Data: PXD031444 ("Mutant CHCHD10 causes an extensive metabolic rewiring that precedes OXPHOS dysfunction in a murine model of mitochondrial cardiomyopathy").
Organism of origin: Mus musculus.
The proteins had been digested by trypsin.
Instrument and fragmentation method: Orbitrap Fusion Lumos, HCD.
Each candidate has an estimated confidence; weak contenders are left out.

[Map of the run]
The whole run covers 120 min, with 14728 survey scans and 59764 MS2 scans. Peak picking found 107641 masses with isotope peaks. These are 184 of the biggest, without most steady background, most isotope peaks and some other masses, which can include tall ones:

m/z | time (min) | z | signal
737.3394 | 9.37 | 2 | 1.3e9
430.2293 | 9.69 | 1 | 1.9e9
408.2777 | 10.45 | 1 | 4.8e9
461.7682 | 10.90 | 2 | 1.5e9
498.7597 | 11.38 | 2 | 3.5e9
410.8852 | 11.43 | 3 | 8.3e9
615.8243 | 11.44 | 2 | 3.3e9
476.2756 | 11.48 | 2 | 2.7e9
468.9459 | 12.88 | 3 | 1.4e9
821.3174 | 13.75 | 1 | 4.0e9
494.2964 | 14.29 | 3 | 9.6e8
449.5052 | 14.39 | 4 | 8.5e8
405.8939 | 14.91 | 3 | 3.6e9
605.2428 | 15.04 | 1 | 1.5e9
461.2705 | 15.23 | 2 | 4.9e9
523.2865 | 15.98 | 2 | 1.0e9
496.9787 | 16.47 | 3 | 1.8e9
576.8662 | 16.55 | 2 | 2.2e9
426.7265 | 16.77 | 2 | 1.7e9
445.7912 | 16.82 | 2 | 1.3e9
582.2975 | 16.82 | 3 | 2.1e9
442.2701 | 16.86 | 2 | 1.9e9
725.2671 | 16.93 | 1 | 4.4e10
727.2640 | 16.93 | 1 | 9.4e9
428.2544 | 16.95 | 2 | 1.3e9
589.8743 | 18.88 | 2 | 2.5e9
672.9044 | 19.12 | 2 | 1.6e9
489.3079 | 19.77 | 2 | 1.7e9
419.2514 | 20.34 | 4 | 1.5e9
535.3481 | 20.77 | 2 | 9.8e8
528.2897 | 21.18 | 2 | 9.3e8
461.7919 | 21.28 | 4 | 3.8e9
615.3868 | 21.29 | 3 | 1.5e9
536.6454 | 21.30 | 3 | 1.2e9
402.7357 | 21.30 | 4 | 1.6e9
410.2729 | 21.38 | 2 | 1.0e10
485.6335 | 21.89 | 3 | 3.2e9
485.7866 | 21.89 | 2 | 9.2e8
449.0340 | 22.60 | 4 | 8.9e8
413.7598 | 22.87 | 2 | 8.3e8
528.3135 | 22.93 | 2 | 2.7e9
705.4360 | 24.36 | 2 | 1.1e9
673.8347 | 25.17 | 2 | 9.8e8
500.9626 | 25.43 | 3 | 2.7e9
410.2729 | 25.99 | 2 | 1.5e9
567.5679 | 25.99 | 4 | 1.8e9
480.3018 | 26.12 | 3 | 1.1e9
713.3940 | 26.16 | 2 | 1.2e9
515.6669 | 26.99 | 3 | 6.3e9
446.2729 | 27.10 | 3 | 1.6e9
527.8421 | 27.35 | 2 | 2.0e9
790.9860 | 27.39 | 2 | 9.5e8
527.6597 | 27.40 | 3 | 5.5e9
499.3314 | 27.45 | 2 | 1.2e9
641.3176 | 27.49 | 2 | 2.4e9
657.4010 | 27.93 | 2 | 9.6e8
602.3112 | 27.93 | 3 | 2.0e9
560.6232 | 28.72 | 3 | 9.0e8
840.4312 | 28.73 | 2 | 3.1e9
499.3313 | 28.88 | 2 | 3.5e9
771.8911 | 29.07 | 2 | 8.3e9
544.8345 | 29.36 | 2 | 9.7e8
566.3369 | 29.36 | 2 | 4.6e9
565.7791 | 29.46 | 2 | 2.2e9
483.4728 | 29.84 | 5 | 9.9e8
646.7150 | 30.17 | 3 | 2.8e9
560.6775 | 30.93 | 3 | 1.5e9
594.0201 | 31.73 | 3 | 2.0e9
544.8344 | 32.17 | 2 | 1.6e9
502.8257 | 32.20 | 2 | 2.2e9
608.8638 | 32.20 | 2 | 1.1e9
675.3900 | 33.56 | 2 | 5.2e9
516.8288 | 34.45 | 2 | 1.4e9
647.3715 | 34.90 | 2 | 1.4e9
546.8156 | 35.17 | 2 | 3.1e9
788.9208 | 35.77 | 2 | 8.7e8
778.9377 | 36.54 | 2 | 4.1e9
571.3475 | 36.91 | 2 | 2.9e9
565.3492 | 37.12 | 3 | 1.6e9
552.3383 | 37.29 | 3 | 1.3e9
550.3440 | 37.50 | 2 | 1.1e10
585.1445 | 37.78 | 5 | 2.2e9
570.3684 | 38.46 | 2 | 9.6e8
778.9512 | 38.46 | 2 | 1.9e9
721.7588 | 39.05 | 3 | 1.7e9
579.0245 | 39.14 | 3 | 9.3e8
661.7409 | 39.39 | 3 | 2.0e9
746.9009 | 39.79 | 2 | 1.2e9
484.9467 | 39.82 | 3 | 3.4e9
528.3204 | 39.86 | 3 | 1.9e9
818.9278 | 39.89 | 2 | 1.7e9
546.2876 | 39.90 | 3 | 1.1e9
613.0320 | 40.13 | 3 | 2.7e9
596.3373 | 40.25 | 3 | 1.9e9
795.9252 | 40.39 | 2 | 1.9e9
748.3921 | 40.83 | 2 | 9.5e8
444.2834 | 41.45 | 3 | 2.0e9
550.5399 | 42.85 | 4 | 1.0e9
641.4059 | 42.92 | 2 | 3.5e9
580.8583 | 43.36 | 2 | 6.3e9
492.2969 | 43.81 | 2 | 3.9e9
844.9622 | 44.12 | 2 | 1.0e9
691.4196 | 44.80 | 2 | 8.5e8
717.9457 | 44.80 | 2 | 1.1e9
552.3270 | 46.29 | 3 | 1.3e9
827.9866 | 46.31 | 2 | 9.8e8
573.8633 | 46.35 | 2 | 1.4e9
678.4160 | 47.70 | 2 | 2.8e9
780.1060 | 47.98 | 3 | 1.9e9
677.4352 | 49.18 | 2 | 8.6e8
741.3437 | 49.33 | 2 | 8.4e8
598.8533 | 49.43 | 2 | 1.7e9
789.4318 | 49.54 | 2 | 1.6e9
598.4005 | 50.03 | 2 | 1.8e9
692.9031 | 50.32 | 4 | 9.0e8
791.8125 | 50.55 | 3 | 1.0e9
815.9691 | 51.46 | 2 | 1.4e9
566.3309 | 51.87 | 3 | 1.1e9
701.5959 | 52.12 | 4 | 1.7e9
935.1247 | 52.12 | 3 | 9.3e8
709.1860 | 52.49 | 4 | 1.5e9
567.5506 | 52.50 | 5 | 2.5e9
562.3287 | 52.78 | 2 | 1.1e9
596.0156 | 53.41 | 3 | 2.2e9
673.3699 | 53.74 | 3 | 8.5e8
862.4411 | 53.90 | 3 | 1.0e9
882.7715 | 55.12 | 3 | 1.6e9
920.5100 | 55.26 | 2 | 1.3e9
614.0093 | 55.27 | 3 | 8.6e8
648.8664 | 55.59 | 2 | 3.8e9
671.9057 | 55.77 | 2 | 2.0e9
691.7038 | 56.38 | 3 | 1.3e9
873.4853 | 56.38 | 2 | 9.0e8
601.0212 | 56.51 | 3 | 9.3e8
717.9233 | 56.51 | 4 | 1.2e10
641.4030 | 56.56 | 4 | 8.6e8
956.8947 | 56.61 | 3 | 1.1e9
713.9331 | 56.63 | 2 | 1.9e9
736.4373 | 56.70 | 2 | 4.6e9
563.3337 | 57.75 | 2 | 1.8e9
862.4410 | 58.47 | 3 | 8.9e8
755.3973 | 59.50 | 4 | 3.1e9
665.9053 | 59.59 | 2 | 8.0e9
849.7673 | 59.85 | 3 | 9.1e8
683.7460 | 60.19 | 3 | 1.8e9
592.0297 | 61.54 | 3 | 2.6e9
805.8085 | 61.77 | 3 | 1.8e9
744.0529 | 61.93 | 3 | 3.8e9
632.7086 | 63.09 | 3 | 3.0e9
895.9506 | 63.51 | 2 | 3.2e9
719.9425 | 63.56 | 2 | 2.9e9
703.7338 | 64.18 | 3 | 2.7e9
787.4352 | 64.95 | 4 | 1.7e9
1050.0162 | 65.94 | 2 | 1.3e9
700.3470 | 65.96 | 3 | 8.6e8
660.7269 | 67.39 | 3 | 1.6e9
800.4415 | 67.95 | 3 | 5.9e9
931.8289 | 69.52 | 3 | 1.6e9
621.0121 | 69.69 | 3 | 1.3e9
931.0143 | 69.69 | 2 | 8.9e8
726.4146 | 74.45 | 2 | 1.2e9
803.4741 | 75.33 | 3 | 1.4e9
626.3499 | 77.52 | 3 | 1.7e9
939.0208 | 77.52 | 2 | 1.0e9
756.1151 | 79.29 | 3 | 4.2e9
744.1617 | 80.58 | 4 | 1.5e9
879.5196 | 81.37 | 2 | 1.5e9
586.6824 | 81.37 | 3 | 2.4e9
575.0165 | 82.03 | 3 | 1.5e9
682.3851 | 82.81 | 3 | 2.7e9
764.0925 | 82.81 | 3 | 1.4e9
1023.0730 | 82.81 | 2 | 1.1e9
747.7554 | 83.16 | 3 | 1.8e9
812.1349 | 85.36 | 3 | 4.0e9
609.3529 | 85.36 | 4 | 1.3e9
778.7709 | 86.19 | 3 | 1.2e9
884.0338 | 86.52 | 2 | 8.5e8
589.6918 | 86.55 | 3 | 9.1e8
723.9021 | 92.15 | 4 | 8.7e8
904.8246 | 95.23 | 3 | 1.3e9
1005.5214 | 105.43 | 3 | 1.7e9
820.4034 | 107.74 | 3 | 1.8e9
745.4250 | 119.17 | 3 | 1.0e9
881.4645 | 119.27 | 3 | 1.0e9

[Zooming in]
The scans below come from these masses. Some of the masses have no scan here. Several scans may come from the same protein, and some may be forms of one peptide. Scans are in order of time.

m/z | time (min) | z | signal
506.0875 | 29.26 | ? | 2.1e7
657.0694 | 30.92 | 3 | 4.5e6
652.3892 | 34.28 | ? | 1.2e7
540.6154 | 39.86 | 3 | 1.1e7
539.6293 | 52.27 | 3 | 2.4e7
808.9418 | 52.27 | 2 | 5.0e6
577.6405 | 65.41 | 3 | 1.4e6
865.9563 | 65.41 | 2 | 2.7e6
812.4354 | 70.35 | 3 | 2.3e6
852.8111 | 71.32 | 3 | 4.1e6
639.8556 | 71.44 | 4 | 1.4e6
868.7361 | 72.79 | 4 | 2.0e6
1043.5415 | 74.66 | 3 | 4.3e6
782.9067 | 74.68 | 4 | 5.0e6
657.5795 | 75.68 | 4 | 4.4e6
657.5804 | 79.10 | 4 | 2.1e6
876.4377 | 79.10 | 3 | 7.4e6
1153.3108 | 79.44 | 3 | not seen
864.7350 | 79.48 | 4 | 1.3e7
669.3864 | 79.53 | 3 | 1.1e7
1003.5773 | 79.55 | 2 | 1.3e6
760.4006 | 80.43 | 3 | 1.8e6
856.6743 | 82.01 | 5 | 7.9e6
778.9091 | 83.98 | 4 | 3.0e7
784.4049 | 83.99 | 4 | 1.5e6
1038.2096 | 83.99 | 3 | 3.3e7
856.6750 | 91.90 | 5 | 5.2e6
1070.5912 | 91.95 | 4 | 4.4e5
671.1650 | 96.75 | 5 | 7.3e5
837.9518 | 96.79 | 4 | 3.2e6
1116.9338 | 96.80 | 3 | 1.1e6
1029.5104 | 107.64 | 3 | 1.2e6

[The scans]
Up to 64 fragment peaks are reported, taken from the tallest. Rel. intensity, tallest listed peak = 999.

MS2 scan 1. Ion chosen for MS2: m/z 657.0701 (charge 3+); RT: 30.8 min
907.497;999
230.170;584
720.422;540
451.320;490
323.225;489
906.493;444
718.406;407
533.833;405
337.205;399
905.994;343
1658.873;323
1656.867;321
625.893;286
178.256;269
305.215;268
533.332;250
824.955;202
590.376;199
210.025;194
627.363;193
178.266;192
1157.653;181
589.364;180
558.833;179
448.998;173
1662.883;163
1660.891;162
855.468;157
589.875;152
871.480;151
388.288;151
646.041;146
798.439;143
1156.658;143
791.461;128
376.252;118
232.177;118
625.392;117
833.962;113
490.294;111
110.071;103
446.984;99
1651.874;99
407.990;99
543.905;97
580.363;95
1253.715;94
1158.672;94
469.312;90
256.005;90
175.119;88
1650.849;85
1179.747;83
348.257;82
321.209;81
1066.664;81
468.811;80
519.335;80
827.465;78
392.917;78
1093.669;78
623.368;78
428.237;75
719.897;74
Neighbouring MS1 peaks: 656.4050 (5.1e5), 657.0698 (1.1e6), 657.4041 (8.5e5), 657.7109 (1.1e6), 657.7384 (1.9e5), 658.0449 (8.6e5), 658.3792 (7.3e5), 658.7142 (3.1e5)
Assignments: y1 = 451.32; y3 = 623.37; y4 = 720.42; y5 = 791.46; b3++ = 468.81; b4++ = 533.33; b5++ = 589.88; b6++ = 625.39; whole tag = 305.22; b3++ M+1 = 469.31; b5++ M+1 = 590.38
ID: (tmtpro)-K(tmtpro)AQEIAPGDK(tmtpro)
P(correct): 90%
Protein: Peptidyl-prolyl cis-trans isomerase D (Ppid, Q9CR16)

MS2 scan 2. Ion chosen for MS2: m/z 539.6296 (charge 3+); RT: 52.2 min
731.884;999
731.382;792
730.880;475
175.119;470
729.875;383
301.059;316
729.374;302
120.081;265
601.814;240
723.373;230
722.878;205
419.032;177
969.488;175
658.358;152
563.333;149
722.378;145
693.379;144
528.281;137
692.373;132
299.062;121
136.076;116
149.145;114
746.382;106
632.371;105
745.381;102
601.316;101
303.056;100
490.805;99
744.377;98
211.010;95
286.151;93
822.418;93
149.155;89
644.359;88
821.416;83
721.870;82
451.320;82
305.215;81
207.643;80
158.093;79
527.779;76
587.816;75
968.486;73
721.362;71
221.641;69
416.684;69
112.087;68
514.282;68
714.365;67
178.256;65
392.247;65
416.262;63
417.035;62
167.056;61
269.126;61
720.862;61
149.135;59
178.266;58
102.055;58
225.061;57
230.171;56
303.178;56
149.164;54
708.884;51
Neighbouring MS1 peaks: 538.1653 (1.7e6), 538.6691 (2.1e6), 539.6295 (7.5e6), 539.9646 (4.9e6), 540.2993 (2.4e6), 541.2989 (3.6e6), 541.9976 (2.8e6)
Assignments: y1 = 175.12; y2 = 303.18; y3 = 416.26; y4 = 563.33; y5 = 692.37; y6 = 821.42; y7 = 968.49; b1 = 392.25; b6++ = 527.78; b7++ = 601.32; y1-NH3 = 158.09; y2-NH3 = 286.15; b3-NH3 = 632.37; immonium E = 102.06; immonium R-NH3 = 112.09; immonium F = 120.08; whole tag = 305.22
ID: (tmtpro)-STRFEEFLQR
P(correct): 99%
Protein: 2-oxoglutarate dehydrogenase complex component E1 (Ogdh, Q60597)

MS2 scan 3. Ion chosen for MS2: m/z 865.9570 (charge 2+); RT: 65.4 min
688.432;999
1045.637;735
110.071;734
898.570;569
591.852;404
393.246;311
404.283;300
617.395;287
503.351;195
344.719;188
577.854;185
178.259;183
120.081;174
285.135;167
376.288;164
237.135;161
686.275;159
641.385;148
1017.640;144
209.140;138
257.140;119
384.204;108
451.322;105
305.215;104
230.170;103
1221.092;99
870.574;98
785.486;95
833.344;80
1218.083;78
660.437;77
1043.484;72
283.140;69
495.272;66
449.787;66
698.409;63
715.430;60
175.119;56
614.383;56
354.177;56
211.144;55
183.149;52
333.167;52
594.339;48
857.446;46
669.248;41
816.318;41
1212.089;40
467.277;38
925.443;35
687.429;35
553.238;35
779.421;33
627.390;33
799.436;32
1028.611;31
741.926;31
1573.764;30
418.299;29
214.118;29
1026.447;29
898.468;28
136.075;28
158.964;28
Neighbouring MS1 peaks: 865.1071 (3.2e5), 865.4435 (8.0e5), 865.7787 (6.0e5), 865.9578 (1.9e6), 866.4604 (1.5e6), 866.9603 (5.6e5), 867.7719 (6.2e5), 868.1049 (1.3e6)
Assignments: y6 = 686.28; y7 = 833.34; y9 = 1043.48; b1 = 404.28; b2 = 503.35; b3 = 617.40; b4 = 688.43; b5 = 785.49; b6 = 898.57; b7 = 1045.64; b8++ = 591.85; b9++ = 641.39; b10++ = 698.41; b11++ = 741.93; b12++ = 799.44; y6-NH3 = 669.25; y7-NH3 = 816.32; y9-NH3 = 1026.45; b7-NH3 = 1028.61; a1 = 376.29; a4 = 660.44; a6 = 870.57; a7 = 1017.64; prec-NH3++ = 857.45; PI-CO internal = 183.15; HV-CO internal = 209.14; PI internal = 211.14; VN internal = 214.12; HV internal = 237.14; FH-CO internal = 257.14; NAP internal = 283.14; FH internal = 285.14; FHV internal = 384.20; PIFH internal = 495.27; PIFHV internal = 594.34; immonium H = 110.07; immonium F = 120.08; whole tag = 305.22
ID: (tmtpro)-VVNAPIFHVNSDD
P(correct): 99%
Protein: 2-oxoglutarate dehydrogenase complex component E1 (Ogdh, Q60597)

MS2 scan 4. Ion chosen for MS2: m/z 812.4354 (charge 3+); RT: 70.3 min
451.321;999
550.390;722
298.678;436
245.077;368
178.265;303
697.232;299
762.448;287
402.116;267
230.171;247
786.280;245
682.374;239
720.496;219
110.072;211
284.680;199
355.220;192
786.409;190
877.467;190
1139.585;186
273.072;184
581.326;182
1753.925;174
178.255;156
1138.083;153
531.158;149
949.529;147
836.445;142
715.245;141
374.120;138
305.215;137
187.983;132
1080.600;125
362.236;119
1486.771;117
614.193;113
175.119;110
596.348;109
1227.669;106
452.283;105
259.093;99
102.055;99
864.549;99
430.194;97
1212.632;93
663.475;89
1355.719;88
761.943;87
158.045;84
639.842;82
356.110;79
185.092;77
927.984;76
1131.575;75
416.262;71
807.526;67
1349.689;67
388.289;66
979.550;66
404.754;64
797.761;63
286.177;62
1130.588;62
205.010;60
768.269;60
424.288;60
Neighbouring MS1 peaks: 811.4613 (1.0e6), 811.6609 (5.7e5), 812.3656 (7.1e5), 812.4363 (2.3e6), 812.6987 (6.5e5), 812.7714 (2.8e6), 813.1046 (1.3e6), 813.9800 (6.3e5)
Assignments: y1 = 175.12; y5 = 979.55; y6 = 1080.60; y7 = 1227.67; y9 = 1486.77; y12 = 1753.93; y12++ = 877.47; y13++ = 927.98; b1 = 452.28; b2 = 581.33; b3 = 682.37; b5 = 836.45; b6 = 949.53; a1 = 424.29; immonium E = 102.06; whole tag = 305.22
ID: (tmtpro)-FETPGIMQFTNEEK(tmtpro)R
P(correct): 99%
Protein: 2-oxoglutarate dehydrogenase complex component E1 (Ogdh, Q60597)
Another precursor seems to contribute: (tmtpro)-GPHLVQSDGTVPFWAHAGNAIPSADQIR, charge 4, m/z 812.18; its peaks: y3 = 416.26; b3 = 596.35; y7 = 786.41; y12 = 1212.63; y13 = 1349.69

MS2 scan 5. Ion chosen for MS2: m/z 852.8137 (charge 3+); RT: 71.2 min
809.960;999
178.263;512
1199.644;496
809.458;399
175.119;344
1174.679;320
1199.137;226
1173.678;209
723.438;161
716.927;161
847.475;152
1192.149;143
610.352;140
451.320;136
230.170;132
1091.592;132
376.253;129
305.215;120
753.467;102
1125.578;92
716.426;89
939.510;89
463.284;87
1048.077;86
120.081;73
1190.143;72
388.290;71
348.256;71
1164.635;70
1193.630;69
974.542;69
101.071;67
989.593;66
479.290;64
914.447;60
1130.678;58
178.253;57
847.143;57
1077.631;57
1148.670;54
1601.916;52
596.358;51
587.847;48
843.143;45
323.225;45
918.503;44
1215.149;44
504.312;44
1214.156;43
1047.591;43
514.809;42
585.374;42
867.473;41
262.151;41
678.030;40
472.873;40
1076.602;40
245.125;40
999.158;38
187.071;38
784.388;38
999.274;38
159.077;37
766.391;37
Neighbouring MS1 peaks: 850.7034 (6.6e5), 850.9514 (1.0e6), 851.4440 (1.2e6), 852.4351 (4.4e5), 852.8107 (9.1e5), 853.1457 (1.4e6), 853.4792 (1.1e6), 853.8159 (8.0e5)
Assignments: y1 = 175.12; y2 = 262.15; y5 = 585.37; y7 = 753.47; y13++ = 716.43; y15++ = 809.46; b1 = 376.25; b2 = 463.28; b3 = 610.35; b4 = 723.44; b6 = 939.51; b8 = 1125.58; b18++ = 1091.59; y2-NH3 = 245.13; y9-NH3 = 989.59; y11-NH3 = 1173.68; a1 = 348.26; immonium Q = 101.07; immonium F = 120.08; whole tag = 305.22
ID: (tmtpro)-ASFITDGEQLPSPRPAPLLSR
P(correct): 99%
Protein: Alpha-methylacyl-CoA racemase (Amacr, O09174)

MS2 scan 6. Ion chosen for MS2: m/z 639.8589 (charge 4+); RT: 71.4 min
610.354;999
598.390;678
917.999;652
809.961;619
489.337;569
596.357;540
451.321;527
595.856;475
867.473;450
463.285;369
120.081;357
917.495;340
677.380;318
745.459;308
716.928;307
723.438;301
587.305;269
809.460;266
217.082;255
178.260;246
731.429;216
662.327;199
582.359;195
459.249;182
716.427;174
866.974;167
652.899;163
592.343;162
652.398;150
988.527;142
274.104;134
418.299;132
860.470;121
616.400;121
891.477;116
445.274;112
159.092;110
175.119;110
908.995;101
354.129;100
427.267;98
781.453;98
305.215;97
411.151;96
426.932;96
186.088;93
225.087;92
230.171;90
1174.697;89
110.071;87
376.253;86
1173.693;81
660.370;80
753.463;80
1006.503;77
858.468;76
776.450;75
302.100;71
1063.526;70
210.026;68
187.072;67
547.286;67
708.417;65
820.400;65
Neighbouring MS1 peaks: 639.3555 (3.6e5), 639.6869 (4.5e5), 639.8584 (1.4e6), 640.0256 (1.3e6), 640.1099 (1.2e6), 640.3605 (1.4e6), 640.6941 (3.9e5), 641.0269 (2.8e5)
Same neutral mass as scan 5, at another charge and at about the same time. Shared peaks include that scan's b1, b2, b3, b4, y1, y7, y13++ and y15++.
Assignments: y1 = 175.12; y7 = 753.46; y11++ = 595.86; y12++ = 652.40; y13++ = 716.43; y15++ = 809.46; y16++ = 866.97; y17++ = 917.50; b1 = 376.25; b2 = 463.29; b3 = 610.35; b4 = 723.44; y16-NH3++ = 858.47; b2-H2O = 445.27; b3-H2O = 592.34; a3 = 582.36; TDG internal = 274.10; DGE internal = 302.10; immonium F = 120.08; whole tag = 305.22; y11++ M+1 = 596.36; y12++ M+1 = 652.90; y17++ M+1 = 918.00
ID: (tmtpro)-ASFITDGEQLPSPRPAPLLSR
P(correct): 99%
Protein: Alpha-methylacyl-CoA racemase (Amacr, O09174)

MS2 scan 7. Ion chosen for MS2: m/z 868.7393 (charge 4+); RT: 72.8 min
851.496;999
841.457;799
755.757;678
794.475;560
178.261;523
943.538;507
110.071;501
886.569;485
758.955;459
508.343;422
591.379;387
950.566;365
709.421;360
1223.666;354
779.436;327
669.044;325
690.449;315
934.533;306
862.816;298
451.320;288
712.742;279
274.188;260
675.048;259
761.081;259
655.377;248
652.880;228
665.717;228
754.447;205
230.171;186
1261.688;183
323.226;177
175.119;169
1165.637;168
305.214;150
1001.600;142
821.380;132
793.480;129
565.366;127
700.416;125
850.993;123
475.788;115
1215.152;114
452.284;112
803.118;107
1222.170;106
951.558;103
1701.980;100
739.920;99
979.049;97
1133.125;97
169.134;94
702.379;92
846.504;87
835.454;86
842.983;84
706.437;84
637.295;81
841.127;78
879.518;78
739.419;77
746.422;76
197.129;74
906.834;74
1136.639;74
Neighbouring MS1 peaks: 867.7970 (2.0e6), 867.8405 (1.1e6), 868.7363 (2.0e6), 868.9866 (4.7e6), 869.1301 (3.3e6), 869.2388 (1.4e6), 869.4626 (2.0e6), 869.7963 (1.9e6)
Assignments: y1 = 451.32; y2 = 508.34; y3 = 655.38; y4 = 754.45; y6 = 950.57; y6++ = 475.79; y8 = 1136.64; b9++ = 652.88; b10++ = 709.42; b11++ = 758.96; b12++ = 794.48; b13 = 1701.98; b13++ = 851.50; b15++ = 943.54; b16+++ = 675.05; b17+++ = 712.74; b18++ = 1133.13; b18+++ = 755.76; b19+++ = 779.44; b20+++ = 803.12; b21++ = 1261.69; b21+++ = 841.46; b23+++ = 906.83; y3-CH4SO = 591.38; y4-CH4SO = 690.45; y6-CH4SO = 886.57; y7-CH4SO = 1001.60; b10-H2O++ = 700.42; b13-NH3++ = 842.98; b15-H2O++ = 934.53; PV-CO internal = 169.13; PV internal = 197.13; immonium H = 110.07; whole tag = 305.21
ID: (tmtpro)-VTDRNITLSLVANPSHLEAADPVVM(ox)GK(tmtpro)
P(correct): 99%
Protein: 2-oxoglutarate dehydrogenase complex component E1 (Ogdh, Q60597)

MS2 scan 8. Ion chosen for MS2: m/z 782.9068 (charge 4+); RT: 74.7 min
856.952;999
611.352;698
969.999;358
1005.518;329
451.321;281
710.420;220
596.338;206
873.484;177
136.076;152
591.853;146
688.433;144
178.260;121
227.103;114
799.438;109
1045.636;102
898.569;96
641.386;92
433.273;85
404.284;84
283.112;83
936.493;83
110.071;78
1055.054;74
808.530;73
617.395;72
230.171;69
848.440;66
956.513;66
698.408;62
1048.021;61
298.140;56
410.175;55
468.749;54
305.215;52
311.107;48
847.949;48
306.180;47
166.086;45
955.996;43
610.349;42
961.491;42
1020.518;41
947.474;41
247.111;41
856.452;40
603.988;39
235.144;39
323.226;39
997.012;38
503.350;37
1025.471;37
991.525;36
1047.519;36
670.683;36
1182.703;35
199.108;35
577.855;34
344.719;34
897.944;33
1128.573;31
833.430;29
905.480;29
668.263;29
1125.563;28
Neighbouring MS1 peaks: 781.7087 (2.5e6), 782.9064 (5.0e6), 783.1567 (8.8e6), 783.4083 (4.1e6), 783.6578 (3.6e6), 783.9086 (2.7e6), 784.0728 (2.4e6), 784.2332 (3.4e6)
Relative to scan 3, the neutral mass is about 1397.70 Da heavier. Recurring here: that scan's b3, b4, b6, b7, b8++, b9++, b10++ and b12++.
Assignments: y1 = 451.32; y2 = 611.35; y2++ = 306.18; y3 = 710.42; y4 = 873.48; y5 = 1020.52; b1 = 404.28; b2 = 503.35; b3 = 617.40; b4 = 688.43; b6 = 898.57; b7 = 1045.64; b8 = 1182.70; b8++ = 591.85; b9++ = 641.39; b10++ = 698.41; b12++ = 799.44; b13++ = 856.95; b14++ = 905.48; b15++ = 970.00; b16++ = 1005.52; b17++ = 1055.05; b18++ = 1128.57; y4-NH3 = 856.45; b13-H2O++ = 847.95; b13-NH3++ = 848.44; b15-NH3++ = 961.49; b16-NH3++ = 997.01; PE-CO internal = 199.11; PE internal = 227.10; VM(ox) internal = 247.11; M(ox)Y-CO internal = 283.11; PEA internal = 298.14; M(ox)Y internal = 311.11; VM(ox)Y internal = 410.18; immonium H = 110.07; immonium Y = 136.08; whole tag = 305.22
ID: (tmtpro)-VVNAPIFHVNSDDPEAVM(ox)YVC(cam)K(tmtpro)
P(correct): 99%
Protein: 2-oxoglutarate dehydrogenase complex component E1 (Ogdh, Q60597)

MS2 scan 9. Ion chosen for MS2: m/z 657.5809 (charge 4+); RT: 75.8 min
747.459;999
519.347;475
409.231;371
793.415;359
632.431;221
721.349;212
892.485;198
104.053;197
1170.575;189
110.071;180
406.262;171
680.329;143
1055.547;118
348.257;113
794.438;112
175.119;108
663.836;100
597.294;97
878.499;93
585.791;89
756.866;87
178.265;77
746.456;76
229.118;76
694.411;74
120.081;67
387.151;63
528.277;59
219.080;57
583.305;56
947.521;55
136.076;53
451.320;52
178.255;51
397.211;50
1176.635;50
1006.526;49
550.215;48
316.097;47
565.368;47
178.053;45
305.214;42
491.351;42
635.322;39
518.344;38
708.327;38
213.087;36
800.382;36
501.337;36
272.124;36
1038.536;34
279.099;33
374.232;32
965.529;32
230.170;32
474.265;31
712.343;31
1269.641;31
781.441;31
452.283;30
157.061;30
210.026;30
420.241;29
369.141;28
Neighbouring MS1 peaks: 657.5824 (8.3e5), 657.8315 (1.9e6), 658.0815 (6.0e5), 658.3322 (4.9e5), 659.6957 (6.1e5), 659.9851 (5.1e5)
Assignments: y1 = 175.12; y3 = 409.23; y5 = 597.29; b1 = 406.26; b2 = 519.35; b3 = 632.43; b4 = 747.46; b5 = 878.50; b6 = 965.53; y6-CH4SO = 680.33; y7-CH4SO = 793.42; y8-CH4SO = 892.49; y9-CH4SO = 1055.55; y10-CH4SO = 1170.58; y11-CH4SO = 1269.64; b2-H2O = 501.34; b6-H2O = 947.52; a2 = 491.35; MS internal = 219.08; ID internal = 229.12; GVD internal = 272.12; DY internal = 279.10; immonium M = 104.05; immonium H = 110.07; immonium Y = 136.08; whole tag = 305.21
ID: (tmtpro)-TIIDMSSANGVDYVIM(ox)GMPHR
P(correct): 90%
Protein: 2-oxoglutarate dehydrogenase complex component E1 (Ogdh, Q60597)

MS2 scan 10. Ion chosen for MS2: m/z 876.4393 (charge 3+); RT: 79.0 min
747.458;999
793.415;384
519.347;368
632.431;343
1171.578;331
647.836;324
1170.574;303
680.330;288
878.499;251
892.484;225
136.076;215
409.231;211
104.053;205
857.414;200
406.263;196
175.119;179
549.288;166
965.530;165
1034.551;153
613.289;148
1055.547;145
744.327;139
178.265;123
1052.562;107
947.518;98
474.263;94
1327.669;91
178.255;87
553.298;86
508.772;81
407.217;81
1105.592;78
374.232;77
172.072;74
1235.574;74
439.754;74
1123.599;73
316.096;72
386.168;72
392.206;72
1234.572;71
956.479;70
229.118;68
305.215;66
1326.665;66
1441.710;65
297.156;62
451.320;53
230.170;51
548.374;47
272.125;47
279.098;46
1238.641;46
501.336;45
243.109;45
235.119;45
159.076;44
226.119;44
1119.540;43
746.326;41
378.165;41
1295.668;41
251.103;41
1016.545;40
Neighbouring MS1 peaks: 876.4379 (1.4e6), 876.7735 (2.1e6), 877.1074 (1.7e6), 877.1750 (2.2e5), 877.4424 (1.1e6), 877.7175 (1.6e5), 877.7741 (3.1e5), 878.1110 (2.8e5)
Same neutral mass as scan 9, in a different charge state, but 3 min later. A modification may sit on another residue here, which would move the fragments between the two sites. Shared peaks include that scan's b1, b2, b3, b4, b5, b6, y1 and y3.
Assignments: y1 = 175.12; y3 = 409.23; y5 = 613.29; y6 = 744.33; y7 = 857.41; y8 = 956.48; y9 = 1119.54; y10 = 1234.57; b1 = 406.26; b2 = 519.35; b3 = 632.43; b4 = 747.46; b5 = 878.50; b6 = 965.53; b7 = 1052.56; b8 = 1123.60; y3-NH3 = 392.21; y5-CH4SO = 549.29; y6-CH4SO = 680.33; y7-CH4SO = 793.42; y8-CH4SO = 892.48; y9-CH4SO = 1055.55; y10-CH4SO = 1170.57; y12-CH4SO = 1326.67; b2-H2O = 501.34; b6-H2O = 947.52; b7-H2O = 1034.55; b8-H2O = 1105.59; SA internal = 159.08; NG internal = 172.07; ID internal = 229.12; PH internal = 235.12; ANG internal = 243.11; DY-CO internal = 251.10; GVD internal = 272.13; DY internal = 279.10; VDY internal = 378.17; NGVD internal = 386.17; immonium M = 104.05; immonium Y = 136.08; whole tag = 305.22; y10-CH4SO M+1 = 1171.58; y10 M+1 = 1235.57; y12-CH4SO M+1 = 1327.67
ID: (tmtpro)-TIIDMSSANGVDYVIMGM(ox)PHR
P(correct): 98%
Protein: 2-oxoglutarate dehydrogenase complex component E1 (Ogdh, Q60597)

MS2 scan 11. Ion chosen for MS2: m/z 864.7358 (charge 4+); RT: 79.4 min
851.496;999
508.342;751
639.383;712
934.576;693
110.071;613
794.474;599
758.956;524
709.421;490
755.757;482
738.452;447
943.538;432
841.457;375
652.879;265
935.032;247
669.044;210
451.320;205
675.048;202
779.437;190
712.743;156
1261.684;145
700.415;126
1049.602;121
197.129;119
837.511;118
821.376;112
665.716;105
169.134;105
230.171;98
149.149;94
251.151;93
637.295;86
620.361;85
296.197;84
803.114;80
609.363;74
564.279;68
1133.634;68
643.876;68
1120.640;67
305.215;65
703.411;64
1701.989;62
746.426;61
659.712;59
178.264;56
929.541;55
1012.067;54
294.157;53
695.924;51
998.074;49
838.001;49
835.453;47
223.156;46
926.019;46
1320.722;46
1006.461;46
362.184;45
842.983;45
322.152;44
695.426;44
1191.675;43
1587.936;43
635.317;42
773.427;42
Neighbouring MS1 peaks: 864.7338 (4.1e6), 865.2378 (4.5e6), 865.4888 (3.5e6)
Compared with scan 7, the neutral mass is about 16.01 Da lighter. The peaks in common include that scan's b17+++, b18+++, b19+++, b20+++, b21++, b21+++, y1 and y2. Shifted by that mass: that scan's y8 to 1120.64.
Assignments: y1 = 451.32; y2 = 508.34; y3 = 639.38; y4 = 738.45; y6 = 934.58; y7 = 1049.60; y8 = 1120.64; y9 = 1191.68; y10 = 1320.72; b3 = 620.36; b8++ = 609.36; b9++ = 652.88; b10++ = 709.42; b11++ = 758.96; b12 = 1587.94; b12++ = 794.47; b13 = 1701.99; b13++ = 851.50; b15++ = 943.54; b16++ = 1012.07; b16+++ = 675.05; b17+++ = 712.74; b18+++ = 755.76; b19+++ = 779.44; b20+++ = 803.11; b21++ = 1261.68; b21+++ = 841.46; b9-H2O++ = 643.88; b10-H2O++ = 700.42; b13-NH3++ = 842.98; b15-NH3++ = 935.03; PV-CO internal = 169.13; PV internal = 197.13; HL-CO internal = 223.16; HL internal = 251.15; PVV internal = 296.20; PSH internal = 322.15; PSHLE internal = 564.28; PSHLEA internal = 635.32; immonium H = 110.07; whole tag = 305.22
ID: (tmtpro)-VTDRNITLSLVANPSHLEAADPVVMGK(tmtpro)
P(correct): 99%
Protein: 2-oxoglutarate dehydrogenase complex component E1 (Ogdh, Q60597)

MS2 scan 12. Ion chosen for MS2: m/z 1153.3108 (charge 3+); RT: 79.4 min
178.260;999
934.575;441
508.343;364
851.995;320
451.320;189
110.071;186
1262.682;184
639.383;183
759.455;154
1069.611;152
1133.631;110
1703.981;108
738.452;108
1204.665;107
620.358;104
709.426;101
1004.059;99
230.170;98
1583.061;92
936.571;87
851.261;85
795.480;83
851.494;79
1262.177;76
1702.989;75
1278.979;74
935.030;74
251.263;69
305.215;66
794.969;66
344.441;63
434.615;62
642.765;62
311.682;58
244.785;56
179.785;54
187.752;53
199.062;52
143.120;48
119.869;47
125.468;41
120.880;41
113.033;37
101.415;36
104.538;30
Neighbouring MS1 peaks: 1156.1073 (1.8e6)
Assignments: y1 = 451.32; y2 = 508.34; y3 = 639.38; y4 = 738.45; y6 = 934.58; b3 = 620.36; b11++ = 759.46; b12++ = 794.97; b13 = 1702.99; b13++ = 852.00; b18++ = 1133.63; b20++ = 1204.67; b21++ = 1262.18; y3-NH3++ = 311.68; b15-H2O++ = 935.03; b16-NH3++ = 1004.06; immonium H = 110.07; whole tag = 305.22; b21++ M+1 = 1262.68; b13 M+1 = 1703.98
ID: (tmtpro)-VTDRN(deam)ITLSLVANPSHLEAADPVVMGK(tmtpro) at M+1
P(correct): 85%
Protein: 2-oxoglutarate dehydrogenase complex component E1 (Ogdh, Q60597)

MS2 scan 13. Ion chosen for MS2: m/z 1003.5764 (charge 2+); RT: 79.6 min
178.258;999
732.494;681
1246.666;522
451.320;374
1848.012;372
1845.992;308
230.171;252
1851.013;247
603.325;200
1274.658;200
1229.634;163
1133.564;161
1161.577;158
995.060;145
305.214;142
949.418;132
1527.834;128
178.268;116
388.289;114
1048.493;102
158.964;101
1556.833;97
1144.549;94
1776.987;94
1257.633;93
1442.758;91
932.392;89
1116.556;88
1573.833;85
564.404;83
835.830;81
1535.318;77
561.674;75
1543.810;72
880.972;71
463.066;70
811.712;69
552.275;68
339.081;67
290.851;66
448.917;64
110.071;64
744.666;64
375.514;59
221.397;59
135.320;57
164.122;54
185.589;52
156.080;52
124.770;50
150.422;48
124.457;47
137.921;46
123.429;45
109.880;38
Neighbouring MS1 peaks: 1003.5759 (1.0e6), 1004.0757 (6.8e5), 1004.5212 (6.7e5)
Assignments: y1 = 451.32; y2 = 564.40; y4 = 732.49; b5 = 603.33; b8 = 949.42; b9 = 1048.49; b10 = 1161.58; b11 = 1274.66; b13 = 1442.76; b8-NH3 = 932.39; b10-NH3 = 1144.55; b11-NH3 = 1257.63; a11 = 1246.67; prec-NH3++ = 995.06; whole tag = 305.21
ID: RFGLEGC(cam)EVLIPALK(tmtpro)
P(correct): 99%
Protein: 2-oxoglutarate dehydrogenase complex component E1 (Ogdh, Q60597)

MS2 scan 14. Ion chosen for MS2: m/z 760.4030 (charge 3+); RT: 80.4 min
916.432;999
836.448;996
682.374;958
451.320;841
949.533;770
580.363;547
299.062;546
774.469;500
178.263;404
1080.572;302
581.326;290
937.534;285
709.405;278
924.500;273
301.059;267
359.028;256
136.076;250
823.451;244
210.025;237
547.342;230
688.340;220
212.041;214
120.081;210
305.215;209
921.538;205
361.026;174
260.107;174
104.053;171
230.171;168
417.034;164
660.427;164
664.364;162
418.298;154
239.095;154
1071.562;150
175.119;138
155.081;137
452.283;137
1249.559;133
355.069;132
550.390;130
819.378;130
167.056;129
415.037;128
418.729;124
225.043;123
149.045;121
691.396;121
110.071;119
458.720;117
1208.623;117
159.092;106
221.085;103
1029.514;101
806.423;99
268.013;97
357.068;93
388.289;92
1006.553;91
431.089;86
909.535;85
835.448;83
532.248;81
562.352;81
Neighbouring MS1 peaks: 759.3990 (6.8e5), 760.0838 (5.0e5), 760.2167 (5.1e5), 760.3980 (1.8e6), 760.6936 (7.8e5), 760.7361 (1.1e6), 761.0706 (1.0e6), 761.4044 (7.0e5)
Compared with scan 4, the neutral mass is about 156.10 Da lighter. The peaks in common include scan 4's b1, b2, b3, b5 and b6. Shifted by that mass: scan 4's y5 to 823.45 (y4 here), y6 to 924.50 (y5 here), y7 to 1071.56 (y6 here).
Assignments: y1 = 451.32; y2 = 580.36; y3 = 709.41; y4 = 823.45; y5 = 924.50; y6 = 1071.56; b1 = 452.28; b2 = 581.33; b3 = 682.37; b5 = 836.45; b6 = 949.53; b7 = 1080.57; b8 = 1208.62; y2-H2O = 562.35; y3-H2O = 691.40; y4-NH3 = 806.42; b3-H2O = 664.36; a6 = 921.54; PG internal = 155.08; MQ internal = 260.11; immonium M = 104.05; immonium F = 120.08; whole tag = 305.22
ID: (tmtpro)-FETPGIMQFTNEEK(tmtpro)
P(correct): 99%
Protein: 2-oxoglutarate dehydrogenase complex component E1 (Ogdh, Q60597)

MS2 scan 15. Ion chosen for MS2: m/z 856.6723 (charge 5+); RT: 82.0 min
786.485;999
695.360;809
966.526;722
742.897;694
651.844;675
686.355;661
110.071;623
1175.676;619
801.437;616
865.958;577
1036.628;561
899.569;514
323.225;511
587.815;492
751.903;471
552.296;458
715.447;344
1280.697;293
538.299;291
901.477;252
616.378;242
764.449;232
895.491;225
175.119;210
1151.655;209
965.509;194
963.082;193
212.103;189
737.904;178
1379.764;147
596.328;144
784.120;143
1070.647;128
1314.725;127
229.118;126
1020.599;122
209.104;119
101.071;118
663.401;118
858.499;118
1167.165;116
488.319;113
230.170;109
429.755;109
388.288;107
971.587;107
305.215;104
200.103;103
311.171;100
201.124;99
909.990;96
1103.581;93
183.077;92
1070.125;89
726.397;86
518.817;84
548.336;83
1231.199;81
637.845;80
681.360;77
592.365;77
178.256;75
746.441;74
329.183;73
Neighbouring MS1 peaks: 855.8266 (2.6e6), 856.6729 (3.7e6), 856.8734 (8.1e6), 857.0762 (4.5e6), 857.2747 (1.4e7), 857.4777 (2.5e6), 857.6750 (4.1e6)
Assignments: y1 = 175.12; y4 = 488.32; y5 = 616.38; y6 = 715.45; y7 = 786.49; y8 = 899.57; y9 = 1036.63; y9++ = 518.82; y10 = 1151.66; y11 = 1280.70; y12 = 1379.76; y14++ = 963.08; y15++ = 1020.60; y16++ = 1070.13; y18++ = 1175.68; y18+++ = 784.12; b3 = 592.37; b4 = 663.40; b5 = 764.45; b6 = 895.49; b7 = 966.53; b8 = 1103.58; b8++ = 552.30; b9++ = 587.82; b10++ = 651.84; b11++ = 695.36; b12++ = 751.90; b13++ = 801.44; b14++ = 865.96; b15++ = 901.48; b16++ = 965.51; y18-NH3++ = 1167.17; y19-NH3++ = 1231.20; b5-H2O = 746.44; b11-H2O++ = 686.36; b12-H2O++ = 742.90; AQ internal = 200.10; SL internal = 201.12; AH internal = 209.10; PN internal = 212.10; VE internal = 229.12; PNV internal = 311.17; QSL internal = 329.18; DK(tmtpro) internal = 548.34; PNVDK(tmtpro) internal = 858.50; PNVDK(tmtpro)L internal = 971.59; immonium Q = 101.07; immonium H = 110.07; whole tag = 305.22
ID: (tmtpro)-SSLATMAHAQSLVEAQPNVDK(tmtpro)LVEDHLAVQSLIR
P(correct): 99%
Protein: 2-oxoglutarate dehydrogenase complex component E1 (Ogdh, Q60597)

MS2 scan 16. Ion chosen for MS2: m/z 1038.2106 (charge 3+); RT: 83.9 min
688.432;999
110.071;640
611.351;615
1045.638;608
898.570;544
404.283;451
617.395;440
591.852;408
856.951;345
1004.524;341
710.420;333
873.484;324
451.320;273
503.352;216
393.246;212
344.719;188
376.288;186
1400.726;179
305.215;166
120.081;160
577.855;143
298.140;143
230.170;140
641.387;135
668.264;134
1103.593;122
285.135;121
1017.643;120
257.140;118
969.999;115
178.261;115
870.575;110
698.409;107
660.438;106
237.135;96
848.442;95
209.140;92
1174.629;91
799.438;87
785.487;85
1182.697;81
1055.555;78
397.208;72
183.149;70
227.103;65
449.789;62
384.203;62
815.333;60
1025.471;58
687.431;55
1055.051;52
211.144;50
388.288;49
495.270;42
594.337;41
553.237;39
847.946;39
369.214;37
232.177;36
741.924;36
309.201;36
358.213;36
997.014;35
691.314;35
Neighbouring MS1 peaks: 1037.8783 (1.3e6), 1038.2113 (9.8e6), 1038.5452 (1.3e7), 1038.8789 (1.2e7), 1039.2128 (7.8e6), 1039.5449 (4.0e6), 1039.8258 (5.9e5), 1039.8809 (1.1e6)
Relative to scan 8, the neutral mass is about 15.99 Da lighter. Recurring here: scan 8's b12++, b13++, b15++, b17++, y1, y2, y3 and y4. Moved by the same mass: scan 8's y5 to 1004.52.
Assignments: y1 = 451.32; y2 = 611.35; y3 = 710.42; y4 = 873.48; y5 = 1004.52; y6 = 1103.59; y7 = 1174.63; y9 = 1400.73; b1 = 404.28; b2 = 503.35; b3 = 617.40; b4 = 688.43; b5 = 785.49; b6 = 898.57; b7 = 1045.64; b8 = 1182.70; b8++ = 591.85; b9++ = 641.39; b10++ = 698.41; b11++ = 741.92; b12++ = 799.44; b13++ = 856.95; b15++ = 970.00; b17++ = 1055.05; b13-H2O++ = 847.95; b13-NH3++ = 848.44; b16-NH3++ = 997.01; a1 = 376.29; a4 = 660.44; a6 = 870.58; a7 = 1017.64; PI-CO internal = 183.15; HV-CO internal = 209.14; PI internal = 211.14; PE internal = 227.10; HV internal = 237.14; FH-CO internal = 257.14; FH internal = 285.14; PEA internal = 298.14; PIF internal = 358.21; FHV internal = 384.20; PEAV internal = 397.21; PIFH internal = 495.27; PIFHV internal = 594.34; PEAVMY internal = 691.31; immonium H = 110.07; immonium F = 120.08; whole tag = 305.22; b17++ M+1 = 1055.56
ID: (tmtpro)-VVNAPIFHVNSDDPEAVMYVC(cam)K(tmtpro)
P(correct): 99%
Protein: 2-oxoglutarate dehydrogenase complex component E1 (Ogdh, Q60597)

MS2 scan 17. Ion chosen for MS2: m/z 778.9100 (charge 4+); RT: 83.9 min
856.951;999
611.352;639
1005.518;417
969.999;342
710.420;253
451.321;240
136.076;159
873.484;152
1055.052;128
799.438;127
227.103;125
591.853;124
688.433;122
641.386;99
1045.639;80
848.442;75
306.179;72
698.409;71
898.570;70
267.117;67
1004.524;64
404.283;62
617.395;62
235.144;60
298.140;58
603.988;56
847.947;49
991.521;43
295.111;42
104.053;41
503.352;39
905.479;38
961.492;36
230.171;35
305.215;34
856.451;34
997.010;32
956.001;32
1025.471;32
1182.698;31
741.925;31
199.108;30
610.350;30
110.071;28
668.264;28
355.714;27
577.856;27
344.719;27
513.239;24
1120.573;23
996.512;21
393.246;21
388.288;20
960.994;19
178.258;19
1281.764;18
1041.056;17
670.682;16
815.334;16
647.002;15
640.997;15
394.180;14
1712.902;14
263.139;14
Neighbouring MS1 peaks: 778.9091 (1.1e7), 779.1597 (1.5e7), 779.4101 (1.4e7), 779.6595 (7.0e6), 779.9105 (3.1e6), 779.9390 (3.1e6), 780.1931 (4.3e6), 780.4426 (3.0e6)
Same neutral mass as scan 16, in a different charge state and at about the same time. The peaks in common include scan 16's b13++, b15++, b17++, y1, y2, y3, y4 and y5.
Assignments: y1 = 451.32; y2 = 611.35; y2++ = 306.18; y3 = 710.42; y3++ = 355.71; y4 = 873.48; y5 = 1004.52; b1 = 404.28; b2 = 503.35; b3 = 617.40; b4 = 688.43; b6 = 898.57; b7 = 1045.64; b8 = 1182.70; b8++ = 591.85; b9 = 1281.76; b9++ = 641.39; b10++ = 698.41; b11++ = 741.93; b12++ = 799.44; b13 = 1712.90; b13++ = 856.95; b14++ = 905.48; b15++ = 970.00; b16++ = 1005.52; b17++ = 1055.05; b18++ = 1120.57; y4-NH3 = 856.45; b13-H2O++ = 847.95; b13-NH3++ = 848.44; b15-H2O++ = 960.99; b15-NH3++ = 961.49; b16-H2O++ = 996.51; b16-NH3++ = 997.01; PE-CO internal = 199.11; PE internal = 227.10; YV-CO internal = 235.14; YV internal = 263.14; MY-CO internal = 267.12; MY internal = 295.11; PEA internal = 298.14; VMY internal = 394.18; immonium M = 104.05; immonium H = 110.07; immonium Y = 136.08; whole tag = 305.22
ID: (tmtpro)-VVNAPIFHVNSDDPEAVMYVC(cam)K(tmtpro)
P(correct): 99%
Protein: 2-oxoglutarate dehydrogenase complex component E1 (Ogdh, Q60597)

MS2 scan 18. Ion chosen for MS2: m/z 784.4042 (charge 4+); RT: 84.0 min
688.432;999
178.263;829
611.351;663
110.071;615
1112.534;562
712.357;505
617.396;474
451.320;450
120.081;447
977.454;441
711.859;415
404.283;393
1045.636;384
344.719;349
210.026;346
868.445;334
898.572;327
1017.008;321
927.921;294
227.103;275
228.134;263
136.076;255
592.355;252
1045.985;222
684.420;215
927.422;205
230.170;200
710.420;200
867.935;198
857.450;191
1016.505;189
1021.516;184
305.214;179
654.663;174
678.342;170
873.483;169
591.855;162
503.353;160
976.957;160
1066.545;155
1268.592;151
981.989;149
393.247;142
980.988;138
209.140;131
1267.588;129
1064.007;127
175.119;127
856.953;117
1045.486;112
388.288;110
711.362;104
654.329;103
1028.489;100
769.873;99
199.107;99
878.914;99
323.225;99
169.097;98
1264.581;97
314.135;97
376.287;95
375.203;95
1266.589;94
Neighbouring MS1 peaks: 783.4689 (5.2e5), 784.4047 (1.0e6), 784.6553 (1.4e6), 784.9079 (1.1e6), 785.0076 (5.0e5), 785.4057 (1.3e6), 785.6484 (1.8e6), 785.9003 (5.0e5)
Relative to scan 17, this peptide measures about 21.98 Da heavier. Recurring here: scan 17's b6, b7, b8++, b13++, y1, y2, y3 and y4. Moved by the same mass, divided by the ion's charge: that scan's b15++ to 980.99, b16++ to 1016.51.
Assignments: y1 = 451.32; y2 = 611.35; y3 = 710.42; y4 = 873.48; y9++ = 711.86; y13++ = 927.42; y14++ = 976.96; y15++ = 1045.49; b1 = 404.28; b2 = 503.35; b3 = 617.40; b4 = 688.43; b6 = 898.57; b7 = 1045.64; b8++ = 591.86; b13++ = 856.95; b15++ = 980.99; b16++ = 1016.51; y8-H2O++ = 654.33; a1 = 376.29; AP internal = 169.10; immonium H = 110.07; immonium F = 120.08; immonium Y = 136.08; whole tag = 305.21; y9++ M+1 = 712.36; b13++ M+1 = 857.45; y13++ M+1 = 927.92; b16++ M+1 = 1017.01; y15++ M+1 = 1045.99
ID: (tmtpro)-VVNAPIFHVNSDDPEAVMYVC(cam)K(tmtpro), carrying a sodium ion in place of a proton (+21.982 Da) at an undetermined site
P(correct): 90%
Protein: 2-oxoglutarate dehydrogenase complex component E1 (Ogdh, Q60597)

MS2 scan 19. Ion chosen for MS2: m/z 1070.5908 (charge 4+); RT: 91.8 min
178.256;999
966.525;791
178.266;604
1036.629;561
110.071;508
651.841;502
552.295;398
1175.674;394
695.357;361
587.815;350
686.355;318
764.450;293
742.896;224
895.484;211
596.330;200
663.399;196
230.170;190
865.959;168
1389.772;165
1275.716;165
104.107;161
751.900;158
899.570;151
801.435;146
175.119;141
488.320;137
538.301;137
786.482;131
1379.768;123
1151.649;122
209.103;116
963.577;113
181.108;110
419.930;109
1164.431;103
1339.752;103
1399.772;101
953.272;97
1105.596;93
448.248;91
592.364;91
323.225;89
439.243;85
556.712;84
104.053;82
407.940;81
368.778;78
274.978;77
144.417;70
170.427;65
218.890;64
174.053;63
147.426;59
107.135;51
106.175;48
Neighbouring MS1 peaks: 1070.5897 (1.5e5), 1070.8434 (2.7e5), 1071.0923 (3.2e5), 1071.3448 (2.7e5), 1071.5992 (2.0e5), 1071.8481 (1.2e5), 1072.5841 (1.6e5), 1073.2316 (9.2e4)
The same neutral mass as scan 15, in a different charge state, but 10 min later. Recurring here: that scan's y1, y4, y7, y8, y9, y10, y12 and y18++.
Assignments: y1 = 175.12; y4 = 488.32; y7 = 786.48; y8 = 899.57; y9 = 1036.63; y10 = 1151.65; y12 = 1379.77; y18++ = 1175.67; y21++ = 1339.75; b3 = 592.36; b4 = 663.40; b5 = 764.45; b6 = 895.48; b7 = 966.53; b8++ = 552.30; b9++ = 587.82; b10++ = 651.84; b11++ = 695.36; b12++ = 751.90; b13++ = 801.44; b14++ = 865.96; b11-H2O++ = 686.36; b12-H2O++ = 742.90; AH-CO internal = 181.11; AH internal = 209.10; immonium M = 104.05; immonium H = 110.07
ID: (tmtpro)-SSLATMAHAQSLVEAQPNVDK(tmtpro)LVEDHLAVQSLIR
P(correct): 99%
Protein: 2-oxoglutarate dehydrogenase complex component E1 (Ogdh, Q60597)

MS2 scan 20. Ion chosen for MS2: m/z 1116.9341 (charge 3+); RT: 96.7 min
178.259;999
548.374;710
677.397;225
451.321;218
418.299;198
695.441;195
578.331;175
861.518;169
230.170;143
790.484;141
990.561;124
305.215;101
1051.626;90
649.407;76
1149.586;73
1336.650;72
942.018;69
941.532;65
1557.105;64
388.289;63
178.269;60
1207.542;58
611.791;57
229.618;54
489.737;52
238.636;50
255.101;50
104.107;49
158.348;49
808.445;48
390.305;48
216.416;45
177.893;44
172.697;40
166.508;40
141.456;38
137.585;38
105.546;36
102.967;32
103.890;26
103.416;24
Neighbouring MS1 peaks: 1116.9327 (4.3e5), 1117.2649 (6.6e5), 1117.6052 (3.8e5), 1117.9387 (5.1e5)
Assignments: y1 = 451.32; y2 = 548.37; y3 = 695.44; y6 = 1051.63; b1 = 418.30; b2 = 578.33; b3 = 677.40; b4 = 790.48; b5 = 861.52; b6 = 990.56; b9 = 1336.65; b11++ = 941.53; b15++ = 1149.59; y11-NH3++ = 942.02; a1 = 390.31; a3 = 649.41; whole tag = 305.22
ID: (tmtpro)-LC(cam)VIAEC(cam)GELK(tmtpro)EGDDWGIFPK(tmtpro)
P(correct): 99%
Protein: Peptidyl-prolyl cis-trans isomerase D (Ppid, Q9CR16)

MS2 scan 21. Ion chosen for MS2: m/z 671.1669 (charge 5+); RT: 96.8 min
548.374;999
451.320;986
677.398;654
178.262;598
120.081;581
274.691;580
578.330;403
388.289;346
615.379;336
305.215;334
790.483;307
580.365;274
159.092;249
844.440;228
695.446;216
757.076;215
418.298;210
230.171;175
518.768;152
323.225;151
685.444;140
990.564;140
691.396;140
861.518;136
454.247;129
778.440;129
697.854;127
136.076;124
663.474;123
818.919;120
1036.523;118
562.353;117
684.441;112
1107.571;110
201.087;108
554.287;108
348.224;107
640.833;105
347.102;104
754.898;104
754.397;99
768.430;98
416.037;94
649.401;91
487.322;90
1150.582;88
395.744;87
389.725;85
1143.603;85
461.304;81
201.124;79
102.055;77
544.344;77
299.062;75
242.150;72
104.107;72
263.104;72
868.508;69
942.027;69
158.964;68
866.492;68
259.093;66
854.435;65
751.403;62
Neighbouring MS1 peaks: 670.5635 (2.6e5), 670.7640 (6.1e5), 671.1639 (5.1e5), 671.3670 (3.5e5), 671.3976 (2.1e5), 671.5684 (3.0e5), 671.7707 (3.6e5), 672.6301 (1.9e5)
Assignments: y1 = 451.32; y2 = 548.37; y2++ = 274.69; y3 = 695.45; y3++ = 348.22; b1 = 418.30; b2 = 578.33; b3 = 677.40; b4 = 790.48; b5 = 861.52; b6 = 990.56; a3 = 649.40; AE internal = 201.09; EC(cam)G internal = 347.10; K(tmtpro)E-H2O internal = 544.34; K(tmtpro)E internal = 562.35; immonium E = 102.06; immonium F = 120.08; immonium W = 159.09; whole tag = 305.22
ID: (tmtpro)-LC(cam)VIAEC(cam)GELK(tmtpro)EGDDWGIFPK(tmtpro) at M+3
P(correct): 99%
Protein: Peptidyl-prolyl cis-trans isomerase D (Ppid, Q9CR16)

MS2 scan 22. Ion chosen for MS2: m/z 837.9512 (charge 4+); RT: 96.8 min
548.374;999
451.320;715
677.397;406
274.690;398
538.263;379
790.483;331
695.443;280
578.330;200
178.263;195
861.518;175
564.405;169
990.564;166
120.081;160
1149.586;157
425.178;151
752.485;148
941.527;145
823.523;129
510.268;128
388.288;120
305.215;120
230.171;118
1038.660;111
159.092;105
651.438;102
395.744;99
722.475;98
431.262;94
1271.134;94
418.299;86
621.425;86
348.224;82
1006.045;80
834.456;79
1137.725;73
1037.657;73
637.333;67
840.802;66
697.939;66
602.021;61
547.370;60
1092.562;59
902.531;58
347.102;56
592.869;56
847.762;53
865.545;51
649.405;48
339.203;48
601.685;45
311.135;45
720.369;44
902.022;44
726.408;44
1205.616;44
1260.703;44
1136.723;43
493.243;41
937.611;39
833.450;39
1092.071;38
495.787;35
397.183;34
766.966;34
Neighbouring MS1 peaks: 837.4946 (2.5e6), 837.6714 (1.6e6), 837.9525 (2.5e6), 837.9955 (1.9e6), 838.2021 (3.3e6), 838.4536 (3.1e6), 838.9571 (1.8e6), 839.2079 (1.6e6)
The same neutral mass as scan 20, in a different charge state and at about the same time. Recurring here: that scan's b4, b5, b6, b11++, b15++, y1, y2 and y3.
Assignments: y1 = 451.32; y2 = 548.37; y2++ = 274.69; y3 = 695.44; y3++ = 348.22; y5 = 865.55; b1 = 418.30; b2 = 578.33; b3 = 677.40; b4 = 790.48; b5 = 861.52; b6 = 990.56; b11++ = 941.53; b12++ = 1006.05; b14++ = 1092.07; b15++ = 1149.59; b17++ = 1271.13; a3 = 649.41; prec-H2O++++ = 833.45; EC(cam)G internal = 347.10; immonium F = 120.08; immonium W = 159.09; whole tag = 305.22
ID: (tmtpro)-LC(cam)VIAEC(cam)GELK(tmtpro)EGDDWGIFPK(tmtpro)
P(correct): 99%
Protein: Peptidyl-prolyl cis-trans isomerase D (Ppid, Q9CR16)

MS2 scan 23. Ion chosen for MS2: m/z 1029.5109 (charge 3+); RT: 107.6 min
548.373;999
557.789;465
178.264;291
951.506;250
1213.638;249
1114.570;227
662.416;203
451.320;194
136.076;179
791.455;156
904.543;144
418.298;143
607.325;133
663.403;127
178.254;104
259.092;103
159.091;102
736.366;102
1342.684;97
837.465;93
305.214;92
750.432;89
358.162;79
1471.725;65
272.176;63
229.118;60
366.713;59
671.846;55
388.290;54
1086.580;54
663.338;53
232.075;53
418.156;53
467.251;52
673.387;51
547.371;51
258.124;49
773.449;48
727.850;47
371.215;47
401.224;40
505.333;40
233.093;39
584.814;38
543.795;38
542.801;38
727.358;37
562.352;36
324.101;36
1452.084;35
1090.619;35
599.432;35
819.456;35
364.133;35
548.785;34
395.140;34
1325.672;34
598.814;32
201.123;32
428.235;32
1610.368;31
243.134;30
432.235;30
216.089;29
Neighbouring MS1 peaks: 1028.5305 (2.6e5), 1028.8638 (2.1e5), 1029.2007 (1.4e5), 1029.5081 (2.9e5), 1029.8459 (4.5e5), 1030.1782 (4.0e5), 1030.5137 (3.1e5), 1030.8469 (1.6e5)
Assignments: y1 = 451.32; y2 = 548.37; y3 = 662.42; y4 = 791.46; y5 = 904.54; y6 = 1090.62; b1 = 418.30; b2 = 505.33; b3 = 562.35; b4 = 663.40; b5 = 750.43; b6 = 837.47; b7 = 951.51; b8 = 1114.57; b9 = 1213.64; b10 = 1342.68; b11 = 1471.73; y4-H2O = 773.45; b6-H2O = 819.46; a8 = 1086.58; VE-CO internal = 201.12; VE internal = 229.12; C(cam)A internal = 232.08; LE internal = 243.13; AW internal = 258.12; EE internal = 259.09; YC(cam) internal = 324.10; VEE internal = 358.16; YC(cam)A internal = 395.14; C(cam)AW internal = 418.16; immonium Y = 136.08; immonium W = 159.09; whole tag = 305.21
ID: (tmtpro)-LSGTSSNYVEEMYC(cam)AWLENPK(tmtpro)
P(correct): 99%
Protein: 2-oxoglutarate dehydrogenase complex component E1 (Ogdh, Q60597)

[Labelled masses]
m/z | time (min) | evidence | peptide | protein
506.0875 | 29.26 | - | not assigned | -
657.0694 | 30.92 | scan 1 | (tmtpro)-K(tmtpro)AQEIAPGDK(tmtpro) | Ppid
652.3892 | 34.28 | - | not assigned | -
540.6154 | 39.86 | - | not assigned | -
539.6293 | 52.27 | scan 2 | (tmtpro)-STRFEEFLQR | Ogdh
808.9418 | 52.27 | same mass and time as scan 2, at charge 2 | (tmtpro)-STRFEEFLQR | Ogdh
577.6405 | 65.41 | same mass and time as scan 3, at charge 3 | (tmtpro)-VVNAPIFHVNSDD | Ogdh
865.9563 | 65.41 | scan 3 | (tmtpro)-VVNAPIFHVNSDD | Ogdh
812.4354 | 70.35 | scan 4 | (tmtpro)-FETPGIMQFTNEEK(tmtpro)R | Ogdh
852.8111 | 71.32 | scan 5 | (tmtpro)-ASFITDGEQLPSPRPAPLLSR | Amacr
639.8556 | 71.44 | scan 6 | (tmtpro)-ASFITDGEQLPSPRPAPLLSR | Amacr
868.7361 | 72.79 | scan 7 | (tmtpro)-VTDRNITLSLVANPSHLEAADPVVM(ox)GK(tmtpro) | Ogdh
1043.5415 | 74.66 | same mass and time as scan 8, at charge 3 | (tmtpro)-VVNAPIFHVNSDDPEAVM(ox)YVC(cam)K(tmtpro) | Ogdh
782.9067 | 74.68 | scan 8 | (tmtpro)-VVNAPIFHVNSDDPEAVM(ox)YVC(cam)K(tmtpro) | Ogdh
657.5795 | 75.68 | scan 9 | (tmtpro)-TIIDMSSANGVDYVIM(ox)GMPHR | Ogdh
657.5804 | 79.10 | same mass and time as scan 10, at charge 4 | (tmtpro)-TIIDMSSANGVDYVIMGM(ox)PHR | Ogdh
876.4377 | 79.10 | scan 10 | (tmtpro)-TIIDMSSANGVDYVIMGM(ox)PHR | Ogdh
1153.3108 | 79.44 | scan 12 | (tmtpro)-VTDRN(deam)ITLSLVANPSHLEAADPVVMGK(tmtpro) at M+1 | Ogdh
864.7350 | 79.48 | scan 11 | (tmtpro)-VTDRNITLSLVANPSHLEAADPVVMGK(tmtpro) | Ogdh
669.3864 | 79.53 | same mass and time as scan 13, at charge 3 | RFGLEGC(cam)EVLIPALK(tmtpro) | Ogdh
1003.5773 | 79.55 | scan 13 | RFGLEGC(cam)EVLIPALK(tmtpro) | Ogdh
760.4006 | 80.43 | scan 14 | (tmtpro)-FETPGIMQFTNEEK(tmtpro) | Ogdh
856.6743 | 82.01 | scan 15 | (tmtpro)-SSLATMAHAQSLVEAQPNVDK(tmtpro)LVEDHLAVQSLIR | Ogdh
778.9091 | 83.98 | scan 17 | (tmtpro)-VVNAPIFHVNSDDPEAVMYVC(cam)K(tmtpro) | Ogdh
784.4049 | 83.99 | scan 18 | (tmtpro)-VVNAPIFHVNSDDPEAVMYVC(cam)K(tmtpro) with a sodium ion in place of a proton (+21.982 Da); the site is not settled | Ogdh
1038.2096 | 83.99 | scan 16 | (tmtpro)-VVNAPIFHVNSDDPEAVMYVC(cam)K(tmtpro) | Ogdh
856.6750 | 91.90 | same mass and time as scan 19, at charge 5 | (tmtpro)-SSLATMAHAQSLVEAQPNVDK(tmtpro)LVEDHLAVQSLIR | Ogdh
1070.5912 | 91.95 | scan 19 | (tmtpro)-SSLATMAHAQSLVEAQPNVDK(tmtpro)LVEDHLAVQSLIR | Ogdh
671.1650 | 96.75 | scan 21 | (tmtpro)-LC(cam)VIAEC(cam)GELK(tmtpro)EGDDWGIFPK(tmtpro) at M+3 | Ppid
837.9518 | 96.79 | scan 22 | (tmtpro)-LC(cam)VIAEC(cam)GELK(tmtpro)EGDDWGIFPK(tmtpro) | Ppid
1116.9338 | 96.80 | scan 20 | (tmtpro)-LC(cam)VIAEC(cam)GELK(tmtpro)EGDDWGIFPK(tmtpro) | Ppid
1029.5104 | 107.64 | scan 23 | (tmtpro)-LSGTSSNYVEEMYC(cam)AWLENPK(tmtpro) | Ogdh

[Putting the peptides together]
- Scans 1, 20, 21 and 22: 2 peptides of Peptidyl-prolyl cis-trans isomerase D (Ppid, Q9CR16). These scans cover residues 175-195 and 332-341 of its 370 residues.
- Scans 2, 3, 4, 7, 8, 9, 10, 11, 12, 13, 14, 15, 16, 17, 18, 19 and 23: 10 peptides of 2-oxoglutarate dehydrogenase complex component E1 (Ogdh, Q60597). These scans cover residues 50-70, 102-135, 238-252, 261-270, 277-312, 361-387 and 467-488 of its 1023 residues.